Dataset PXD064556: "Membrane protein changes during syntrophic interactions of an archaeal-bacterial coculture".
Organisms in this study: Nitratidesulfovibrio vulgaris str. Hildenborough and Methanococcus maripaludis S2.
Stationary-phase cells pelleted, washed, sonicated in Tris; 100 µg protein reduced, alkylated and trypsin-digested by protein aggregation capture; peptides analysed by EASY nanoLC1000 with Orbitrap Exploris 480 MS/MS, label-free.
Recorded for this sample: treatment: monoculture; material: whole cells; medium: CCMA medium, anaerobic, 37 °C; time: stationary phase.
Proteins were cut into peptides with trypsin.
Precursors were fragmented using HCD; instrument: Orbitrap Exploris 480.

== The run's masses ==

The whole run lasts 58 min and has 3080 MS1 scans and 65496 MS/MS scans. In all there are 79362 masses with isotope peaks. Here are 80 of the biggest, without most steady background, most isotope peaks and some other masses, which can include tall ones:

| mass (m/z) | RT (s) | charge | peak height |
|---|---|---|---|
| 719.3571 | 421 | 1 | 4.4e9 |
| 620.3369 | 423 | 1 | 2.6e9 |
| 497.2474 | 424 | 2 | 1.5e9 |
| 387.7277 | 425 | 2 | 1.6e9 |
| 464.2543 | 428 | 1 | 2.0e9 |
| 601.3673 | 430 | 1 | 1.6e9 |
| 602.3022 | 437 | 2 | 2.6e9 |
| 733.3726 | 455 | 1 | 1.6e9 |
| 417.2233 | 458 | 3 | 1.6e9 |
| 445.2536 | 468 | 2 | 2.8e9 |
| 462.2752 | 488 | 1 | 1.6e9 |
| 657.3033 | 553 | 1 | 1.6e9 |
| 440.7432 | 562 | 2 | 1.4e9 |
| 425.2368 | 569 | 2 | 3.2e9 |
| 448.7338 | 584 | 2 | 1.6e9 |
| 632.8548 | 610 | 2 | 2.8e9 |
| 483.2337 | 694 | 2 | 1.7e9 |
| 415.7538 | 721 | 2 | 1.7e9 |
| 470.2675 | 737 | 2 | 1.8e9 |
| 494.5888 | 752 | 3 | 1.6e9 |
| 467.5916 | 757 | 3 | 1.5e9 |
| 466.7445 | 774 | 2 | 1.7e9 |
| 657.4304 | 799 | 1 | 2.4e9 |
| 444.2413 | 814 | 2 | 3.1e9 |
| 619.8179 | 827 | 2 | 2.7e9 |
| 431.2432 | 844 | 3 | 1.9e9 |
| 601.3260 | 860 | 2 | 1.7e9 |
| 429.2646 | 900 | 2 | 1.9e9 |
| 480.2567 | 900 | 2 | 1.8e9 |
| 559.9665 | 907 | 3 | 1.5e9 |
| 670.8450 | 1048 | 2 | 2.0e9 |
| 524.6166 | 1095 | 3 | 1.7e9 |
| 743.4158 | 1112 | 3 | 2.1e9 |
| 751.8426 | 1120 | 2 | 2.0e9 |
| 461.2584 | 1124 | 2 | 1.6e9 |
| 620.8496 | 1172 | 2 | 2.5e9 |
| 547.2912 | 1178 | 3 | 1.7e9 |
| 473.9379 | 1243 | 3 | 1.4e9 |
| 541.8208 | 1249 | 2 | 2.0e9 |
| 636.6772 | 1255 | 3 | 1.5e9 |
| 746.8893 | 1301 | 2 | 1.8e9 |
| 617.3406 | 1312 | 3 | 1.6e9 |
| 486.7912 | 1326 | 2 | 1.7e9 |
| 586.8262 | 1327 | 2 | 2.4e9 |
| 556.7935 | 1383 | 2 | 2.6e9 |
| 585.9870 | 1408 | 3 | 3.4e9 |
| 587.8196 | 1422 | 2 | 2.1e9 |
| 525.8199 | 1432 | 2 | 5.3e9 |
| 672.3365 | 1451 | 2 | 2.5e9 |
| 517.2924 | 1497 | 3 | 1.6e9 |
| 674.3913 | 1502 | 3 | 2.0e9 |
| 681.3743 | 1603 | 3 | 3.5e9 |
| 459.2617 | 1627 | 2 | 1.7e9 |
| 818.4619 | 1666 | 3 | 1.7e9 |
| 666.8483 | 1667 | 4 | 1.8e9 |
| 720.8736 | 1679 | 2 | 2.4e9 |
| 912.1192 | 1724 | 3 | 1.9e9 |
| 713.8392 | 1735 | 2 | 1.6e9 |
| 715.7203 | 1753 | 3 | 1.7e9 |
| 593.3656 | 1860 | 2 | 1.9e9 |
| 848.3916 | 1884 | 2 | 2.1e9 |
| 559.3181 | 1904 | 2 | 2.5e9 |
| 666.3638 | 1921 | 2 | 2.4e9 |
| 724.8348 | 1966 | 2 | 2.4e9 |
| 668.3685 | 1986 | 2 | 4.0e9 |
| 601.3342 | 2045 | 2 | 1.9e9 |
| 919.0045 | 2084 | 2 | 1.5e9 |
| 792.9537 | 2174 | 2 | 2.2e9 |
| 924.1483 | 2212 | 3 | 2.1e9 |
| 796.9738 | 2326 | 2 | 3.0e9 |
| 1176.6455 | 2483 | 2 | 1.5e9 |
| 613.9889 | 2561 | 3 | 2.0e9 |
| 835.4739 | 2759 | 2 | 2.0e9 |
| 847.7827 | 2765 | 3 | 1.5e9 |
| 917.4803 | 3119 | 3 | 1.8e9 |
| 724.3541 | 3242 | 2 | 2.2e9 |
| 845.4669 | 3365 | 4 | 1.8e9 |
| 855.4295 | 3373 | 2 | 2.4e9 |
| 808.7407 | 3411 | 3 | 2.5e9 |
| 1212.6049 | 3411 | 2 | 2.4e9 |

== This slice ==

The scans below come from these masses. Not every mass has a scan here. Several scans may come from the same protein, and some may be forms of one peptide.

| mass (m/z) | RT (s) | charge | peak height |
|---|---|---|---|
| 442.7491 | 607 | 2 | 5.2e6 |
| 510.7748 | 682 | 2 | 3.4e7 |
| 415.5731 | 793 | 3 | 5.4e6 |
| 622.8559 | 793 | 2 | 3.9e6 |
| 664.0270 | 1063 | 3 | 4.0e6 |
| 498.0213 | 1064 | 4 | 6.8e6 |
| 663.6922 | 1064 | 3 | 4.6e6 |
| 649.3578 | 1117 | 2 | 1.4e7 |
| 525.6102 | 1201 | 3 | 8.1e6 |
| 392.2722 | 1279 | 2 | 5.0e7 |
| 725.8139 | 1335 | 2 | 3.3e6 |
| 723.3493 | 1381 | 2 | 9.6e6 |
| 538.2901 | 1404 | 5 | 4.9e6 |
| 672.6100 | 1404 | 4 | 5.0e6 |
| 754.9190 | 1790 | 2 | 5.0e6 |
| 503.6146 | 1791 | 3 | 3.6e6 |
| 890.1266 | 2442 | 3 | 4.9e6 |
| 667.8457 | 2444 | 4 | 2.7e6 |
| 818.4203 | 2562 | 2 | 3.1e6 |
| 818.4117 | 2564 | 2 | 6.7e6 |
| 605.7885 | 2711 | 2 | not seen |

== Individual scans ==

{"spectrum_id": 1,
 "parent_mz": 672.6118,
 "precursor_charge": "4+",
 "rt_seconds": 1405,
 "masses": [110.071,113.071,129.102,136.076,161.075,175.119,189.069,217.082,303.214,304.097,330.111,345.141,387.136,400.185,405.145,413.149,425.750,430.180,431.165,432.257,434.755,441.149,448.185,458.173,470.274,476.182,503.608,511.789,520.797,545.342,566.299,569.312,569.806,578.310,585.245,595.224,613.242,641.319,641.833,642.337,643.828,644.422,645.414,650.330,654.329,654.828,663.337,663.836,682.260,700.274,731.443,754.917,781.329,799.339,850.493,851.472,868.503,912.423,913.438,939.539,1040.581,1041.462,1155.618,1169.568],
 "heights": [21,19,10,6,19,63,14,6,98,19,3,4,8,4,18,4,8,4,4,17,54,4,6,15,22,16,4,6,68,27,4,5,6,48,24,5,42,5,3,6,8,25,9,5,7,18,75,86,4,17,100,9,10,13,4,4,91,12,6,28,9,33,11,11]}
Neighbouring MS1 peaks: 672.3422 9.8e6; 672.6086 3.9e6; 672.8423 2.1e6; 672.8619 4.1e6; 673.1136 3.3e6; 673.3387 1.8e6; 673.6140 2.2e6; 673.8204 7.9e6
Best hit: INIDDKAFVYPQGITSKDEHLKR
Certainty: 45%
Lower-ranked matches: -
Protein: Uncharacterized protein (MMP1610, Q6LWU4), if the peptide is right
Peak labels: 303.214 y2+ | 175.119 y1+ | 110.071 immonium H | 754.917 y13++ | 136.076 immonium Y | 503.608 y13+++

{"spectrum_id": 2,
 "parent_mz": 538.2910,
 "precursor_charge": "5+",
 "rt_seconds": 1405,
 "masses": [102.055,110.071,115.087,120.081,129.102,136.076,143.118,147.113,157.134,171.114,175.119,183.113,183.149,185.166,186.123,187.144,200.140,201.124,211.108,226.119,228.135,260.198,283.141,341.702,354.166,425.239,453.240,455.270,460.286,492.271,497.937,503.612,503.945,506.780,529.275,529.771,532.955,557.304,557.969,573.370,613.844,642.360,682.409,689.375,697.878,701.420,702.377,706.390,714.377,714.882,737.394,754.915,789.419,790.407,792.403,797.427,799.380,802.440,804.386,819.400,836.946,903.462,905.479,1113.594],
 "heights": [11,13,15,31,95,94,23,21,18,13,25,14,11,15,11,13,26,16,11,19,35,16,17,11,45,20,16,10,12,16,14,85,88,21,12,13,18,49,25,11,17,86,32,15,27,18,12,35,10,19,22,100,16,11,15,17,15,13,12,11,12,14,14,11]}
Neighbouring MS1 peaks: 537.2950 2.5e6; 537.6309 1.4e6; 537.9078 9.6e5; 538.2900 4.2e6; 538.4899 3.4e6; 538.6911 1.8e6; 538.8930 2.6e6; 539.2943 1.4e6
Best hit: INIDDKAFVYPQGITSKDEHLKR
Certainty: 99%
Lower-ranked matches: -
Protein: Uncharacterized protein (MMP1610, Q6LWU4)
Peak labels: 754.915 y13++ | 136.076 immonium Y | 503.945 y13+++ isotope | 642.360 y11++ | 503.612 y13+++ | 557.304 y9++ | 228.135 b2+ | 706.390 y12++ | 682.409 y5+ | 120.081 immonium F | 697.878 y12-NH3++ | 200.140 a2+ | 175.119 y1+ | 557.969 y14+++ | 143.118 int. GI-CO | 506.780 y8++ | 226.119 int. PQ | 613.844 y10++ | 283.141 int. PQG | 797.427 y6+ | 171.114 int. GI | 110.071 immonium H | 1113.594 y9+ | 341.702 y5++ | 102.055 immonium E | 211.108 b2-NH3+

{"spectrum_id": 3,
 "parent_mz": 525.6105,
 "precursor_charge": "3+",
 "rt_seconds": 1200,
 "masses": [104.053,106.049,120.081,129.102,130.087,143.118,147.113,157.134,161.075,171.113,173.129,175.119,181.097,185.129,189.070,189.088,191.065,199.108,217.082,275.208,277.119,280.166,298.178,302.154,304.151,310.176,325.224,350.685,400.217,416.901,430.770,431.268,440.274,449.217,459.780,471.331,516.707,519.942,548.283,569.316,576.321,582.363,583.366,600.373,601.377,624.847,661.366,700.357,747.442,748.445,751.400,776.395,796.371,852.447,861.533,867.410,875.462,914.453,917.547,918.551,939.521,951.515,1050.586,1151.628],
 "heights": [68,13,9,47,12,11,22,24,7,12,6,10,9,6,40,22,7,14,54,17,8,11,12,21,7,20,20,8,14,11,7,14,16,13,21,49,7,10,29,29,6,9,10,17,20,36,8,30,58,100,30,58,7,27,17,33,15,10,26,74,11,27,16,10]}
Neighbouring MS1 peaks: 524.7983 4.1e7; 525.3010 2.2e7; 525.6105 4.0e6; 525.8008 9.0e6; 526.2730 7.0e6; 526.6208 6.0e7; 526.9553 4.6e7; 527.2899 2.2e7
Best hit: K[Acetyl]FLETYDQVVYK
Certainty: 70%
Lower-ranked matches: -
Protein: PD-(D/E)XK endonuclease-like domain-containing protein (HNP86_001893, A0A7J9NWU7), if the peptide is right
Peak labels: 129.102 y1-H2O+ | 751.400 y6+ | 147.113 y1+ | 310.176 y2+ | 431.268 b3+ | 449.217 y7-NH3++ | 130.087 y1-NH3+ | 143.118 a1+ | 914.453 y7+ | 519.942 precursor-NH3+++ | 120.081 immonium F | 661.366 b5+

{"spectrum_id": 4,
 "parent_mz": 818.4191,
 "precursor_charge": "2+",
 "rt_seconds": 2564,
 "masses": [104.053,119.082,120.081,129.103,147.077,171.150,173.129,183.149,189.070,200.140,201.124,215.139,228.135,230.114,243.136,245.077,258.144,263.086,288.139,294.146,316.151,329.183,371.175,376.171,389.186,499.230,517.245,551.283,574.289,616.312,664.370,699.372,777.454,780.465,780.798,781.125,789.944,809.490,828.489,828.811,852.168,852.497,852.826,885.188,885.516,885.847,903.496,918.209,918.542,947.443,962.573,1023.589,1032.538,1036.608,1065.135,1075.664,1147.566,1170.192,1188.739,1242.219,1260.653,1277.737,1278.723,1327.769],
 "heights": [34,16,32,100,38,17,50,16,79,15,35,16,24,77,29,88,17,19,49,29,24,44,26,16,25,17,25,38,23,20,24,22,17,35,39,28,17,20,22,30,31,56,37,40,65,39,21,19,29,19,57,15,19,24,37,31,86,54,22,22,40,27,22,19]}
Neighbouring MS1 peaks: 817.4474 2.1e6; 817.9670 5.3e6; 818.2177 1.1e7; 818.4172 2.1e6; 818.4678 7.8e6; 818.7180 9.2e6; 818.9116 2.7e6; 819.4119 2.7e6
Best hit: SIDFVNKVEDIIED
Certainty: 90%
Lower-ranked matches: -
Protein: HEPN domain-containing protein (MMP0531, Q6LZU2)
Peak labels: 245.077 y2-H2O+ | 1147.566 b10+ | 173.129 a2+ | 1260.653 b11+ | 201.124 b2+ | 120.081 immonium F | 316.151 b3+ | 574.289 b10++ | 903.496 b8+ | 1032.538 b9+ | 263.086 y2+ | 376.171 y3+

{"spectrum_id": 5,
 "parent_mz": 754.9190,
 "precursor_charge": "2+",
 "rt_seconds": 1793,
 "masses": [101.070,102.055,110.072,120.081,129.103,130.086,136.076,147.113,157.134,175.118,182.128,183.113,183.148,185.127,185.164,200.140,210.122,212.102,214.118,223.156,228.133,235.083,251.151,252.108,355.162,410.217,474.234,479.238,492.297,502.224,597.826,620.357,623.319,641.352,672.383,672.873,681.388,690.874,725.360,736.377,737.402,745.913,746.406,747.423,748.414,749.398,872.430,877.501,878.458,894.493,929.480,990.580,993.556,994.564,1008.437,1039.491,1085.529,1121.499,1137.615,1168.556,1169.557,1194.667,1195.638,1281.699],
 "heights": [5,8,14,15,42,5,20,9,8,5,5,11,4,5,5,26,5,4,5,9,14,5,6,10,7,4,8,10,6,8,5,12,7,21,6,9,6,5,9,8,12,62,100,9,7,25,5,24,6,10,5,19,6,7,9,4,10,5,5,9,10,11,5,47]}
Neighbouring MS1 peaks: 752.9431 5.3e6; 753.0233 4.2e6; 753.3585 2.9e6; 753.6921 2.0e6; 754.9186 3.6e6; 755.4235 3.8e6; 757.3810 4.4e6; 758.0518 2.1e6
Best hit: QVSGFLKEQGLRF
Certainty: 99%
Lower-ranked matches: -
Protein: Uncharacterized protein (MMP1610, Q6LWU4)
Peak labels: 746.406 precursor-NH3++ | 745.913 precursor-H2O++ | 1281.699 y11+ | 200.140 a2+ | 749.398 y6+ | 877.501 y7+ | 641.352 y11++ | 990.580 y8+ | 120.081 immonium F | 228.133 b2+ | 620.357 y5+ | 1194.667 y10+ | 502.224 b5-NH3+ | 102.055 immonium E | 355.162 b4-NH3+ | 492.297 y4+ | 672.383 b12++ | 101.070 a1+ | 597.826 y10++ | 690.874 y12++ | 210.122 b2-H2O+

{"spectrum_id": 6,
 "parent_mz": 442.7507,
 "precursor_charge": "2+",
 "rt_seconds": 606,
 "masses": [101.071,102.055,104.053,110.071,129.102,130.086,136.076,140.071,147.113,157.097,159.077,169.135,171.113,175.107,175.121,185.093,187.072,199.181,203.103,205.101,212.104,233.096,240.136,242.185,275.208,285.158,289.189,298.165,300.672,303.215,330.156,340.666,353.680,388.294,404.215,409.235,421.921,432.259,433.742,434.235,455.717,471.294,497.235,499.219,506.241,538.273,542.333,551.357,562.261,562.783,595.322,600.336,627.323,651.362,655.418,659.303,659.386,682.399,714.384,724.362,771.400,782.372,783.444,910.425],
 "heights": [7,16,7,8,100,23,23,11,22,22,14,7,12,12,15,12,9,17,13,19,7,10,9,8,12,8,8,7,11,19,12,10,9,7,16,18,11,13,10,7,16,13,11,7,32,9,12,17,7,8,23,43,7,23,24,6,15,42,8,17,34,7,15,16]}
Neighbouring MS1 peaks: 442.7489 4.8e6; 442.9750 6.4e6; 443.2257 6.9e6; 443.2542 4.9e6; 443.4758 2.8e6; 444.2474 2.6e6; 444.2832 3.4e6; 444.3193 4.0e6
Best hit: TTMYLKK
Certainty: 99%
Lower-ranked matches: -
Protein: Uncharacterized protein (MMP1610, Q6LWU4)
Peak labels: 129.102 y1-H2O+ | 682.399 y5+ | 136.076 immonium Y | 130.086 y1-NH3+ | 147.113 y1+ | 551.357 y4+ | 783.444 y6+ | 203.103 b2+ | 185.093 b2-H2O+ | 175.107 a2+ | 275.208 y2+ | 433.742 precursor-H2O++ | 388.294 y3+ | 104.053 immonium M | 434.235 precursor-NH3++
Probable co-eluting peptide: QTTGEKITGEEYEKR, 4+, precursor 442.98. Ions: 175.121 y1+ | 303.215 y2+ | 432.259 y3+ | 595.322 y4+ | 724.362 y5+ | 910.425 y7+

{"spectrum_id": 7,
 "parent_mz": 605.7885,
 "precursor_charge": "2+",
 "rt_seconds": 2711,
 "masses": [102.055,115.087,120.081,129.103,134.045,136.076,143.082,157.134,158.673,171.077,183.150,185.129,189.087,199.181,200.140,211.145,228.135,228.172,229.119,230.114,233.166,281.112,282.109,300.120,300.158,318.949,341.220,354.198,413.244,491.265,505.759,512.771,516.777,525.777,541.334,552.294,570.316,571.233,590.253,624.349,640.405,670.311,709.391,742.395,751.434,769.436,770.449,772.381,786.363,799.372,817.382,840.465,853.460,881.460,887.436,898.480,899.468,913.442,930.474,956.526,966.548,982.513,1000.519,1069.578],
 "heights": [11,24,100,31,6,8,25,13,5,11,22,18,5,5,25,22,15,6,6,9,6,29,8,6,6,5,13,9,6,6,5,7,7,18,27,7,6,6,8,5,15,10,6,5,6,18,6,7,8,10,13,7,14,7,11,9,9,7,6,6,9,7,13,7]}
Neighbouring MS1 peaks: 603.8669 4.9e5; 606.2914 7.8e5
Best hit: TYFMYNIMK
Certainty: 45%
Lower-ranked matches: -
Protein: DEAD/DEAH box helicase domain-containing protein (HNP94_001329, A0A7J9PS74), if the peptide is right
Peak labels: 120.081 immonium F | 129.103 y1-H2O+ | 799.372 y6+ | 136.076 immonium Y

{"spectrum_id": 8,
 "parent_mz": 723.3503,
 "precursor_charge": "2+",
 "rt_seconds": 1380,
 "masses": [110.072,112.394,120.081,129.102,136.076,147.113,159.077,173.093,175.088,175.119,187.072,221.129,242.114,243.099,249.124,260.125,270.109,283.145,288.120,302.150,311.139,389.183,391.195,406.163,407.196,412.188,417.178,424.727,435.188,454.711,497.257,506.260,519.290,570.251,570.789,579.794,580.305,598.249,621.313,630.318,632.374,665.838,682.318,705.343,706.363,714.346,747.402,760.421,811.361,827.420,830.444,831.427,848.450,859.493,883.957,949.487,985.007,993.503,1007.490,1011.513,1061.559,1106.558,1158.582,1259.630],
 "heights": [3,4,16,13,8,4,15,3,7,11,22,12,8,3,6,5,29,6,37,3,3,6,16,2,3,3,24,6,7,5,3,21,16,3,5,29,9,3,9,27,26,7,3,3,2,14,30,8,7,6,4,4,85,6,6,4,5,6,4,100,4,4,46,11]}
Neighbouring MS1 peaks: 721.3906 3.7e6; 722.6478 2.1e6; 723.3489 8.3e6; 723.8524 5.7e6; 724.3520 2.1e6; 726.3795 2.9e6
Best hit: DATFYTDLKSER
Certainty: 99%
Lower-ranked matches: -
Protein: HEPN domain-containing protein (MMP0531, Q6LZU2)
Peak labels: 1011.513 y8+ | 848.450 y7+ | 1158.582 y9+ | 288.120 b3+ | 747.402 y6+ | 270.109 b3-H2O+ | 579.794 y9++ | 630.318 y10++ | 632.374 y5+ | 417.178 b4-H2O+ | 187.072 b2+ | 506.260 y8++ | 391.195 y3+ | 519.290 y4+ | 120.081 immonium F | 159.077 a2+ | 714.346 precursor-H2O++ | 221.129 int. TF-CO | 1259.630 y10+ | 175.119 y1+ | 621.313 y10-H2O++ | 136.076 immonium Y | 435.188 b4+ | 665.838 y11++ | 424.727 y7++ | 283.145 int. FY-CO | 249.124 int. TF | 993.503 y8-H2O+ | 570.789 y9-H2O++ | 260.125 a3+ | 830.444 y7-H2O+ | 831.427 y7-NH3+ | 412.188 int. TFY | 497.257 y8-H2O++ | 598.249 b5+ | 407.196 a4+ | 311.139 int. FY | 173.093 int. AT

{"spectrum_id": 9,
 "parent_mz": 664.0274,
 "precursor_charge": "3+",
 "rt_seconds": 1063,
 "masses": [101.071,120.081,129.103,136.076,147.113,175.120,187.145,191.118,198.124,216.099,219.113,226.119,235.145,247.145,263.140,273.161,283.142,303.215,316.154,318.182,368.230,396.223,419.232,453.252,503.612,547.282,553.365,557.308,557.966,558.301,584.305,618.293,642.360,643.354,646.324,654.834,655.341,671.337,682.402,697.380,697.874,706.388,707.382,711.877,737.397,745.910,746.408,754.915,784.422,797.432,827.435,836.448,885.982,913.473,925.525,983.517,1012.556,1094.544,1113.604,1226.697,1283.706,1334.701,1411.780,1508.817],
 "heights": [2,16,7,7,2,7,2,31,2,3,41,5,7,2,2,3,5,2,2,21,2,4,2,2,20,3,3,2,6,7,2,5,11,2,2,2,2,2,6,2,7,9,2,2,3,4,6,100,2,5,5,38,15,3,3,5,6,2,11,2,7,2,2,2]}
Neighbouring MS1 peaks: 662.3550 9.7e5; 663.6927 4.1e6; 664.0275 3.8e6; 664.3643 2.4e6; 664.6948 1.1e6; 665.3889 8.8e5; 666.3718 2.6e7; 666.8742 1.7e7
Best hit: AFVYPQGITSKDEHLKR via the M+1 peak
Certainty: 99%
Lower-ranked matches: -
Protein: Uncharacterized protein (MMP1610, Q6LWU4)
Peak labels: 754.915 y13++ | 219.113 b2+ | 836.448 y14++ | 191.118 a2+ | 318.182 b3+ | 120.081 immonium F | 885.982 y15++ | 1113.604 y9+ | 642.360 y11++ | 706.388 y12++ | 1283.706 y11+ | 697.874 y12-NH3++ | 558.301 y14+++ isotope | 136.076 immonium Y | 175.120 y1+ | 235.145 int. VY-CO | 1012.556 y8+ | 557.966 y14+++ | 746.408 y13-NH3++ | 682.402 y5+ | 226.119 int. PQ | 797.432 y6+ | 827.435 y14-H2O++ | 283.142 int. PQG | 745.910 y13-H2O++ | 396.223 int. PQGI | 553.365 y4+ | 925.525 y7+ | 557.308 y9++ | 263.140 int. VY | 101.071 immonium Q | 198.124 int. PQ-CO | 303.215 y2+ | 697.380 y12-H2O++ | 247.145 int. FV | 1226.697 y10+ | 1508.817 y13+ | 584.305 int. PQGITS | 1411.780 y12+

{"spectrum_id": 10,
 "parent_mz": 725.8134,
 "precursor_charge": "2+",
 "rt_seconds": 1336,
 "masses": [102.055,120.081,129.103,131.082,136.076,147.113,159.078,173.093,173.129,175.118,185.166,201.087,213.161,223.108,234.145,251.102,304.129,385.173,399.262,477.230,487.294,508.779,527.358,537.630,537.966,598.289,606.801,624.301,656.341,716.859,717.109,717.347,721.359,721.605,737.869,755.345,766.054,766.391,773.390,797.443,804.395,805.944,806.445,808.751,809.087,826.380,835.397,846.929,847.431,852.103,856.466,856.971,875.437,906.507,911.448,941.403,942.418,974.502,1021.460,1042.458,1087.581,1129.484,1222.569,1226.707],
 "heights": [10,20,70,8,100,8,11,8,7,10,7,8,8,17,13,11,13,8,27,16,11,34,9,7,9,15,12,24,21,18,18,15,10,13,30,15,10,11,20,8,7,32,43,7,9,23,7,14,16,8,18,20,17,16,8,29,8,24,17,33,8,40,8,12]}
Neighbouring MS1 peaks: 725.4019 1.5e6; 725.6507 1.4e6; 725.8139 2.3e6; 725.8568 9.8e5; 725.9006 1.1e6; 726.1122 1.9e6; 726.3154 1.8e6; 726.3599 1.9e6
Best hit: ASYSTDAMFNESK
Certainty: 99%
Lower-ranked matches: -
Protein: HEPN domain-containing protein (MMP0531, Q6LZU2)
Peak labels: 136.076 immonium Y | 129.103 y1-H2O+ | 1129.484 y10+ | 1042.458 y9+ | 941.403 y8+ | 624.301 y5+ | 826.380 y7+ | 120.081 immonium F | 477.230 y4+ | 755.345 y6+ | 304.129 b3-H2O+ | 234.145 y2+ | 159.078 b2+ | 102.055 immonium E | 147.113 y1+ | 131.082 a2+

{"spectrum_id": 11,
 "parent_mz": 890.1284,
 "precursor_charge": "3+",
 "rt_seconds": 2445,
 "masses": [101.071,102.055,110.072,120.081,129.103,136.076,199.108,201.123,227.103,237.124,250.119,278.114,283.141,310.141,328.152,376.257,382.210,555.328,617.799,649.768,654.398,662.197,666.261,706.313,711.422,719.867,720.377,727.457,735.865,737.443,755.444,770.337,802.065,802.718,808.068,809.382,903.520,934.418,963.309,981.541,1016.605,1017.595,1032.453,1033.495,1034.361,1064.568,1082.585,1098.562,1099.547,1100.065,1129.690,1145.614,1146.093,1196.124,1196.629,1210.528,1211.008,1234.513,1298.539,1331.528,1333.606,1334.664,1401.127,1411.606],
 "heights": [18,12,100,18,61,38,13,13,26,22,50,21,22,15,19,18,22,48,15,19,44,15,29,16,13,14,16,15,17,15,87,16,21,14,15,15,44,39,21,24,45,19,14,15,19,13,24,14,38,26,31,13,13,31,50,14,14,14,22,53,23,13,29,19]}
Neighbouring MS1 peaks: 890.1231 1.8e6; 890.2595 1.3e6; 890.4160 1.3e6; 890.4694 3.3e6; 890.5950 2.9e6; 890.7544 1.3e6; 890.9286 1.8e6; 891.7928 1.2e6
Best hit: NYTNEFRDEELQLIDDLAITKK
Certainty: 90%
Lower-ranked matches: -
Protein: HEPN domain-containing protein (MMP0531, Q6LZU2)
Peak labels: 129.103 y1-H2O+ | 250.119 a2+ | 1196.629 y20++ isotope | 1016.605 y9+ | 903.520 y8+ | 136.076 immonium Y | 1196.124 y20++ | 1129.690 y10+ | 1298.539 b10+ | 278.114 b2+ | 649.768 b10++ | 1411.606 b11+ | 120.081 immonium F | 376.257 y3+ | 101.071 immonium Q | 770.337 b12++ | 706.313 b11++ | 1145.614 y19++ | 102.055 immonium E

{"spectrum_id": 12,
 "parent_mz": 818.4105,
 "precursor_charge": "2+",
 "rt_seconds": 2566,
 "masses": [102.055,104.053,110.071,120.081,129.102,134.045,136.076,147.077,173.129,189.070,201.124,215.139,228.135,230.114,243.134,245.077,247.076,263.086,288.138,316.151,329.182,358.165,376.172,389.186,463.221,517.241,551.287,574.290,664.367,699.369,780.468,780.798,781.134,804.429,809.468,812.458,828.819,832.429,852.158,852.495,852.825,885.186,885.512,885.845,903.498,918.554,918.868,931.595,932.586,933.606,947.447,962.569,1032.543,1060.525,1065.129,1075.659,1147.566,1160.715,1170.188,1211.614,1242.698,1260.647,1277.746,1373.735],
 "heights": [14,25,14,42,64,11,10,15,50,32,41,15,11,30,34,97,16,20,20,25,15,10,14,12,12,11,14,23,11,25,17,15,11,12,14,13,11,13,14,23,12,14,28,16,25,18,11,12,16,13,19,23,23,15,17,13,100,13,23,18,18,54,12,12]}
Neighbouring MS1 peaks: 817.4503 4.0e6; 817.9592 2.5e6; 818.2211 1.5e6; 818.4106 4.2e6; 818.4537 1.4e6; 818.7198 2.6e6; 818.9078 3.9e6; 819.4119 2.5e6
The same precursor as scan 4 and at about the same time. The peaks in common include scan 4's b3+, b8+, b9+, b10+, b10++, b11+, y2+ and y3+.
Best hit: SIDFVNKVEDIIED
Certainty: 99%
Lower-ranked matches: -
Protein: HEPN domain-containing protein (MMP0531, Q6LZU2)
Peak labels: 1147.566 b10+ | 245.077 y2-H2O+ | 1260.647 b11+ | 173.129 a2+ | 120.081 immonium F | 201.124 b2+ | 243.134 int. IE | 903.498 b8+ | 316.151 b3+ | 1032.543 b9+ | 574.290 b10++ | 263.086 y2+ | 215.139 int. IE-CO | 376.172 y3+ | 102.055 immonium E | 1373.735 b12+ | 463.221 b4+ | 804.429 b7+ | 134.045 y1+ | 358.165 y3-H2O+

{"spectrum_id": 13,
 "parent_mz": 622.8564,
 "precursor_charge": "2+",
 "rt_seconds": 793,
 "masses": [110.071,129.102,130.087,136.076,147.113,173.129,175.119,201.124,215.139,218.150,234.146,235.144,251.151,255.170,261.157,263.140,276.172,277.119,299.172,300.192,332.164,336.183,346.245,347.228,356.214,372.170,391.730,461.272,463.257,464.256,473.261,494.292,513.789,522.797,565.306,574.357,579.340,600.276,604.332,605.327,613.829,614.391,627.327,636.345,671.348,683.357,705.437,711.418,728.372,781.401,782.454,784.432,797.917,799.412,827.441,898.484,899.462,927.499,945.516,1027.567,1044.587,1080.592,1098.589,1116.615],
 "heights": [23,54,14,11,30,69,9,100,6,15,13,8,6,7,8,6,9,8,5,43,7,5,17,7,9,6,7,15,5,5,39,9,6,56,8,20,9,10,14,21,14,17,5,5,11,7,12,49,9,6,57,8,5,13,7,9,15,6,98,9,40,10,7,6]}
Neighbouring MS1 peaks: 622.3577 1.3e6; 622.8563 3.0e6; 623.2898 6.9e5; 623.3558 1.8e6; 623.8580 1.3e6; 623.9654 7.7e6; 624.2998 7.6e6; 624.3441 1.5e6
Best hit: SLVYAHLDKAK
Certainty: 99%
Lower-ranked matches: -
Protein: HEPN domain-containing protein (MMP0531, Q6LZU2)
Peak labels: 201.124 b2+ | 945.516 y8+ | 173.129 a2+ | 782.454 y7+ | 522.797 y9++ | 129.102 y1-H2O+ | 711.418 y6+ | 300.192 b3+ | 1044.587 y9+ | 473.261 y8++ | 147.113 y1+ | 110.071 immonium H | 574.357 y5+ | 346.245 y3+ | 461.272 y4+ | 899.462 b8+ | 218.150 y2+ | 130.087 y1-NH3+ | 136.076 immonium Y | 671.348 b6+ | 1080.592 b10-H2O+ | 356.214 y6++ | 1027.567 b9+ | 579.340 y10++ | 235.144 int. VY-CO | 784.432 b7+ | 391.730 y7++ | 1098.589 b10+ | 372.170 int. YAH | 927.499 y8-H2O+ | 263.140 int. VY | 251.151 int. HL | 513.789 y9-H2O++ | 464.256 y8-H2O++ | 463.257 b4+ | 336.183 b6++

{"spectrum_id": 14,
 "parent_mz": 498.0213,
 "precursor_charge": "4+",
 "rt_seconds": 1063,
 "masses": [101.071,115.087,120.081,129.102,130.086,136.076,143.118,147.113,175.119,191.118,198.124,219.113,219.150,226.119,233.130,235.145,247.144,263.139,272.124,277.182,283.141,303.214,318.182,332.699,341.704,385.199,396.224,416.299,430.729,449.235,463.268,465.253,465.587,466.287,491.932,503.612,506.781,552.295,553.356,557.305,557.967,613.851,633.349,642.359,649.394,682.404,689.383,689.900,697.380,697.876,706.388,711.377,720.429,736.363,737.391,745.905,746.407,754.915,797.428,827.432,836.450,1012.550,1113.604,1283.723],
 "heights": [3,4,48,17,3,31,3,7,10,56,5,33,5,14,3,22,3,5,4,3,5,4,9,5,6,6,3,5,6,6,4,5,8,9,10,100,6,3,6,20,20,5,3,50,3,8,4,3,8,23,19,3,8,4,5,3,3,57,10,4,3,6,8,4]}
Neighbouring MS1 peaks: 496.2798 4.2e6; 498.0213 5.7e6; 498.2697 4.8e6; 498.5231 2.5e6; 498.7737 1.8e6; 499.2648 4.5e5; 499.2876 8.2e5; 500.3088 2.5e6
Against scan 2, the neutral mass is about 698.36 Da lighter. Shared peaks include that scan's y9+, y9++, y10++, y11++, y12++, y13++, y13+++ and y14+++.
Best hit: AFVYPQGITSKDEHLKR
Certainty: 99%
Lower-ranked matches: -
Protein: Uncharacterized protein (MMP1610, Q6LWU4)
Peak labels: 503.612 y13+++ | 754.915 y13++ | 191.118 a2+ | 642.359 y11++ | 120.081 immonium F | 219.113 b2+ | 136.076 immonium Y | 697.876 y12-NH3++ | 235.145 int. VY-CO | 557.967 y14+++ | 557.305 y9++ | 706.388 y12++ | 226.119 int. PQ | 175.119 y1+ | 797.428 y6+ | 318.182 b3+ | 1113.604 y9+ | 697.380 y12-H2O++ | 682.404 y5+ | 506.781 y8++ | 553.356 y4+ | 1012.550 y8+ | 341.704 y5++ | 219.150 int. FV-CO | 332.699 y5-H2O++ | 283.141 int. PQG | 416.299 y3+ | 263.139 int. VY | 613.851 y10++ | 198.124 int. PQ-CO | 303.214 y2+ | 463.268 y7++ | 633.349 y11-H2O++ | 746.407 y13-NH3++ | 836.450 y14++ | 247.144 int. FV | 745.905 y13-H2O++ | 277.182 y4++ | 396.224 int. PQGI | 101.071 immonium Q

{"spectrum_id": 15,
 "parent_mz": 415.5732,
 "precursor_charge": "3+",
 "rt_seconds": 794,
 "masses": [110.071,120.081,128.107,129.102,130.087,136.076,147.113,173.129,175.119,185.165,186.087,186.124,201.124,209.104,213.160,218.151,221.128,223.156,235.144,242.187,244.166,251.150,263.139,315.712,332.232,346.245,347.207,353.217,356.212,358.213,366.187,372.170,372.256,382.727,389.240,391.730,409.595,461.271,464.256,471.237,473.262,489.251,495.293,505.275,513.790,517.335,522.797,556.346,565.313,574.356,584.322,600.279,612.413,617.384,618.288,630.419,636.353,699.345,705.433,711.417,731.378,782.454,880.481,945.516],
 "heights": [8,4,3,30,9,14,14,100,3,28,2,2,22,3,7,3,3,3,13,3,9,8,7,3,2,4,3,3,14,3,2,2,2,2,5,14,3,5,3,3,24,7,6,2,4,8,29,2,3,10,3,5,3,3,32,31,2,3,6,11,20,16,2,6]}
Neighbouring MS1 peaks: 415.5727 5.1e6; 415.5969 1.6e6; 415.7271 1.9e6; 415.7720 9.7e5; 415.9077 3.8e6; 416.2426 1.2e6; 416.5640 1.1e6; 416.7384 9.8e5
Same neutral mass as scan 13, in a different charge state and at about the same time. Shared peaks include scan 13's y5+, y6+, y6++, y7+, y7++, y8+, y8++ and y9++.
Best hit: SLVYAHLDKAK
Certainty: 99%
Lower-ranked matches: -
Protein: HEPN domain-containing protein (MMP0531, Q6LZU2)
Peak labels: 173.129 a2+ | 129.102 y1-H2O+ | 522.797 y9++ | 185.165 int. LV-CO | 473.262 y8++ | 201.124 b2+ | 782.454 y7+ | 136.076 immonium Y | 147.113 y1+ | 356.212 y6++ | 391.730 y7++ | 235.144 int. VY-CO | 711.417 y6+ | 574.356 y5+ | 130.087 y1-NH3+ | 251.150 int. HL | 110.071 immonium H | 213.160 int. LV | 263.139 int. VY | 945.516 y8+ | 461.271 y4+ | 346.245 y3+ | 513.790 y9-H2O++ | 223.156 int. HL-CO | 218.151 y2+ | 464.256 y8-H2O++ | 347.207 y6-H2O++ | 471.237 int. VYAH | 209.104 int. AH | 556.346 y5-H2O+ | 505.275 b9-H2O++ | 372.170 int. YAH | 382.727 y7-H2O++

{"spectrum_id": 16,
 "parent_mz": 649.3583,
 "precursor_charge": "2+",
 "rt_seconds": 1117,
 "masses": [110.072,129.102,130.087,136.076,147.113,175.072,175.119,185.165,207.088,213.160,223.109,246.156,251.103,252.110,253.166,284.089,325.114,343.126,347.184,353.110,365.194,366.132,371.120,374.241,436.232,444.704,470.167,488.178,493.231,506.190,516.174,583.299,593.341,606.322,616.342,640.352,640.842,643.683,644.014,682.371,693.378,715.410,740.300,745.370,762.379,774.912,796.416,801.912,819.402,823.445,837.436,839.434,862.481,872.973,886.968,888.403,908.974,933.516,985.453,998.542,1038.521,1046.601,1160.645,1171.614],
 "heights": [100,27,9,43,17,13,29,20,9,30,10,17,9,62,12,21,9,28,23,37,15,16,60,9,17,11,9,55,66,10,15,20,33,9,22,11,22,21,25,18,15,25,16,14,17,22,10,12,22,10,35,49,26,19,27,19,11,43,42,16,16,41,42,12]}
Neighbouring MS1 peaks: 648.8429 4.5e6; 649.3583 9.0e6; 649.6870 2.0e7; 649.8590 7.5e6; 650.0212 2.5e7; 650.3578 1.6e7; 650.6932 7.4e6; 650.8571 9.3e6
Best hit: HNLAFVNQNIK
Certainty: 99%
Lower-ranked matches: -
Protein: HEPN domain-containing protein (MMP0531, Q6LZU2)
Peak labels: 110.072 immonium H | 252.110 b2+ | 933.516 y8+ | 1160.645 y10+ | 1046.601 y9+ | 129.102 y1-H2O+ | 862.481 y7+ | 715.410 y6+ | 347.184 b3-H2O+ | 640.842 precursor-NH3++ | 616.342 y5+ | 583.299 b5+ | 682.371 b6+ | 147.113 y1+ | 436.232 b4+ | 1038.521 b9+ | 365.194 b3+ | 640.352 precursor-H2O++ | 796.416 b7+ | 130.087 y1-NH3+ | 374.241 y3+

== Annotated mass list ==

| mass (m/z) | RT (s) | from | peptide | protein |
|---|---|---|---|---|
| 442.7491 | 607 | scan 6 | TTMYLKK | Uncharacterized protein (Q6LWU4) |
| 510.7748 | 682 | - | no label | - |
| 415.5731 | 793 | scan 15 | SLVYAHLDKAK | HEPN domain-containing protein (Q6LZU2) |
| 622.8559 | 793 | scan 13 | SLVYAHLDKAK | HEPN domain-containing protein (Q6LZU2) |
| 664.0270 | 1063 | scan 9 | AFVYPQGITSKDEHLKR via the M+1 peak | Uncharacterized protein (Q6LWU4) |
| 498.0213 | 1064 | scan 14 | AFVYPQGITSKDEHLKR | Uncharacterized protein (Q6LWU4) |
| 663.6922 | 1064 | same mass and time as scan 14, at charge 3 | AFVYPQGITSKDEHLKR | Uncharacterized protein (Q6LWU4) |
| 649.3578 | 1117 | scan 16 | HNLAFVNQNIK | HEPN domain-containing protein (Q6LZU2) |
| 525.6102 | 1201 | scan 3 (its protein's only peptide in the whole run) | K[Acetyl]FLETYDQVVYK (uncertain) | PD-(D/E)XK endonuclease-like domain-containing protein (A0A7J9NWU7), if the peptide is right (rests on one peptide) |
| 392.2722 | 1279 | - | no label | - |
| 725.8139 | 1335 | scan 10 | ASYSTDAMFNESK | HEPN domain-containing protein (Q6LZU2) |
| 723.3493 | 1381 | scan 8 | DATFYTDLKSER | HEPN domain-containing protein (Q6LZU2) |
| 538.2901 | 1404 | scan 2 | INIDDKAFVYPQGITSKDEHLKR | Uncharacterized protein (Q6LWU4) |
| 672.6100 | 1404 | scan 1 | INIDDKAFVYPQGITSKDEHLKR (only a guess) | Uncharacterized protein (Q6LWU4), if the peptide is right |
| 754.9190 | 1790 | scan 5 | QVSGFLKEQGLRF | Uncharacterized protein (Q6LWU4) |
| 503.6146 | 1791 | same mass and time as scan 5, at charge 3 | QVSGFLKEQGLRF | Uncharacterized protein (Q6LWU4) |
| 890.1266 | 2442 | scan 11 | NYTNEFRDEELQLIDDLAITKK | HEPN domain-containing protein (Q6LZU2) |
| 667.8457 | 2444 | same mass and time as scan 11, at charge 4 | NYTNEFRDEELQLIDDLAITKK | HEPN domain-containing protein (Q6LZU2) |
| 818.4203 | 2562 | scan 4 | SIDFVNKVEDIIED | HEPN domain-containing protein (Q6LZU2) |
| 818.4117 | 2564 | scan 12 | SIDFVNKVEDIIED | HEPN domain-containing protein (Q6LZU2) |
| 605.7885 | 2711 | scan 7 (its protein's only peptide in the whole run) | TYFMYNIMK (only a guess) | DEAD/DEAH box helicase domain-containing protein (A0A7J9PS74), if the peptide is right (rests on one peptide) |

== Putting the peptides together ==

- Scans 2, 5, 6, 9 and 14: 4 peptides of Uncharacterized protein (MMP1610, Q6LWU4). These scans cover residues 168-174 and 189-224 of its 224 residues. Scan 1 may belong here too.
- Scans 4, 8, 10, 11, 12, 13, 15 and 16: 6 peptides of HEPN domain-containing protein (MMP0531, Q6LZU2). These scans cover residues 35-56, 100-133, 136-148 and 156-169 of its 169 residues.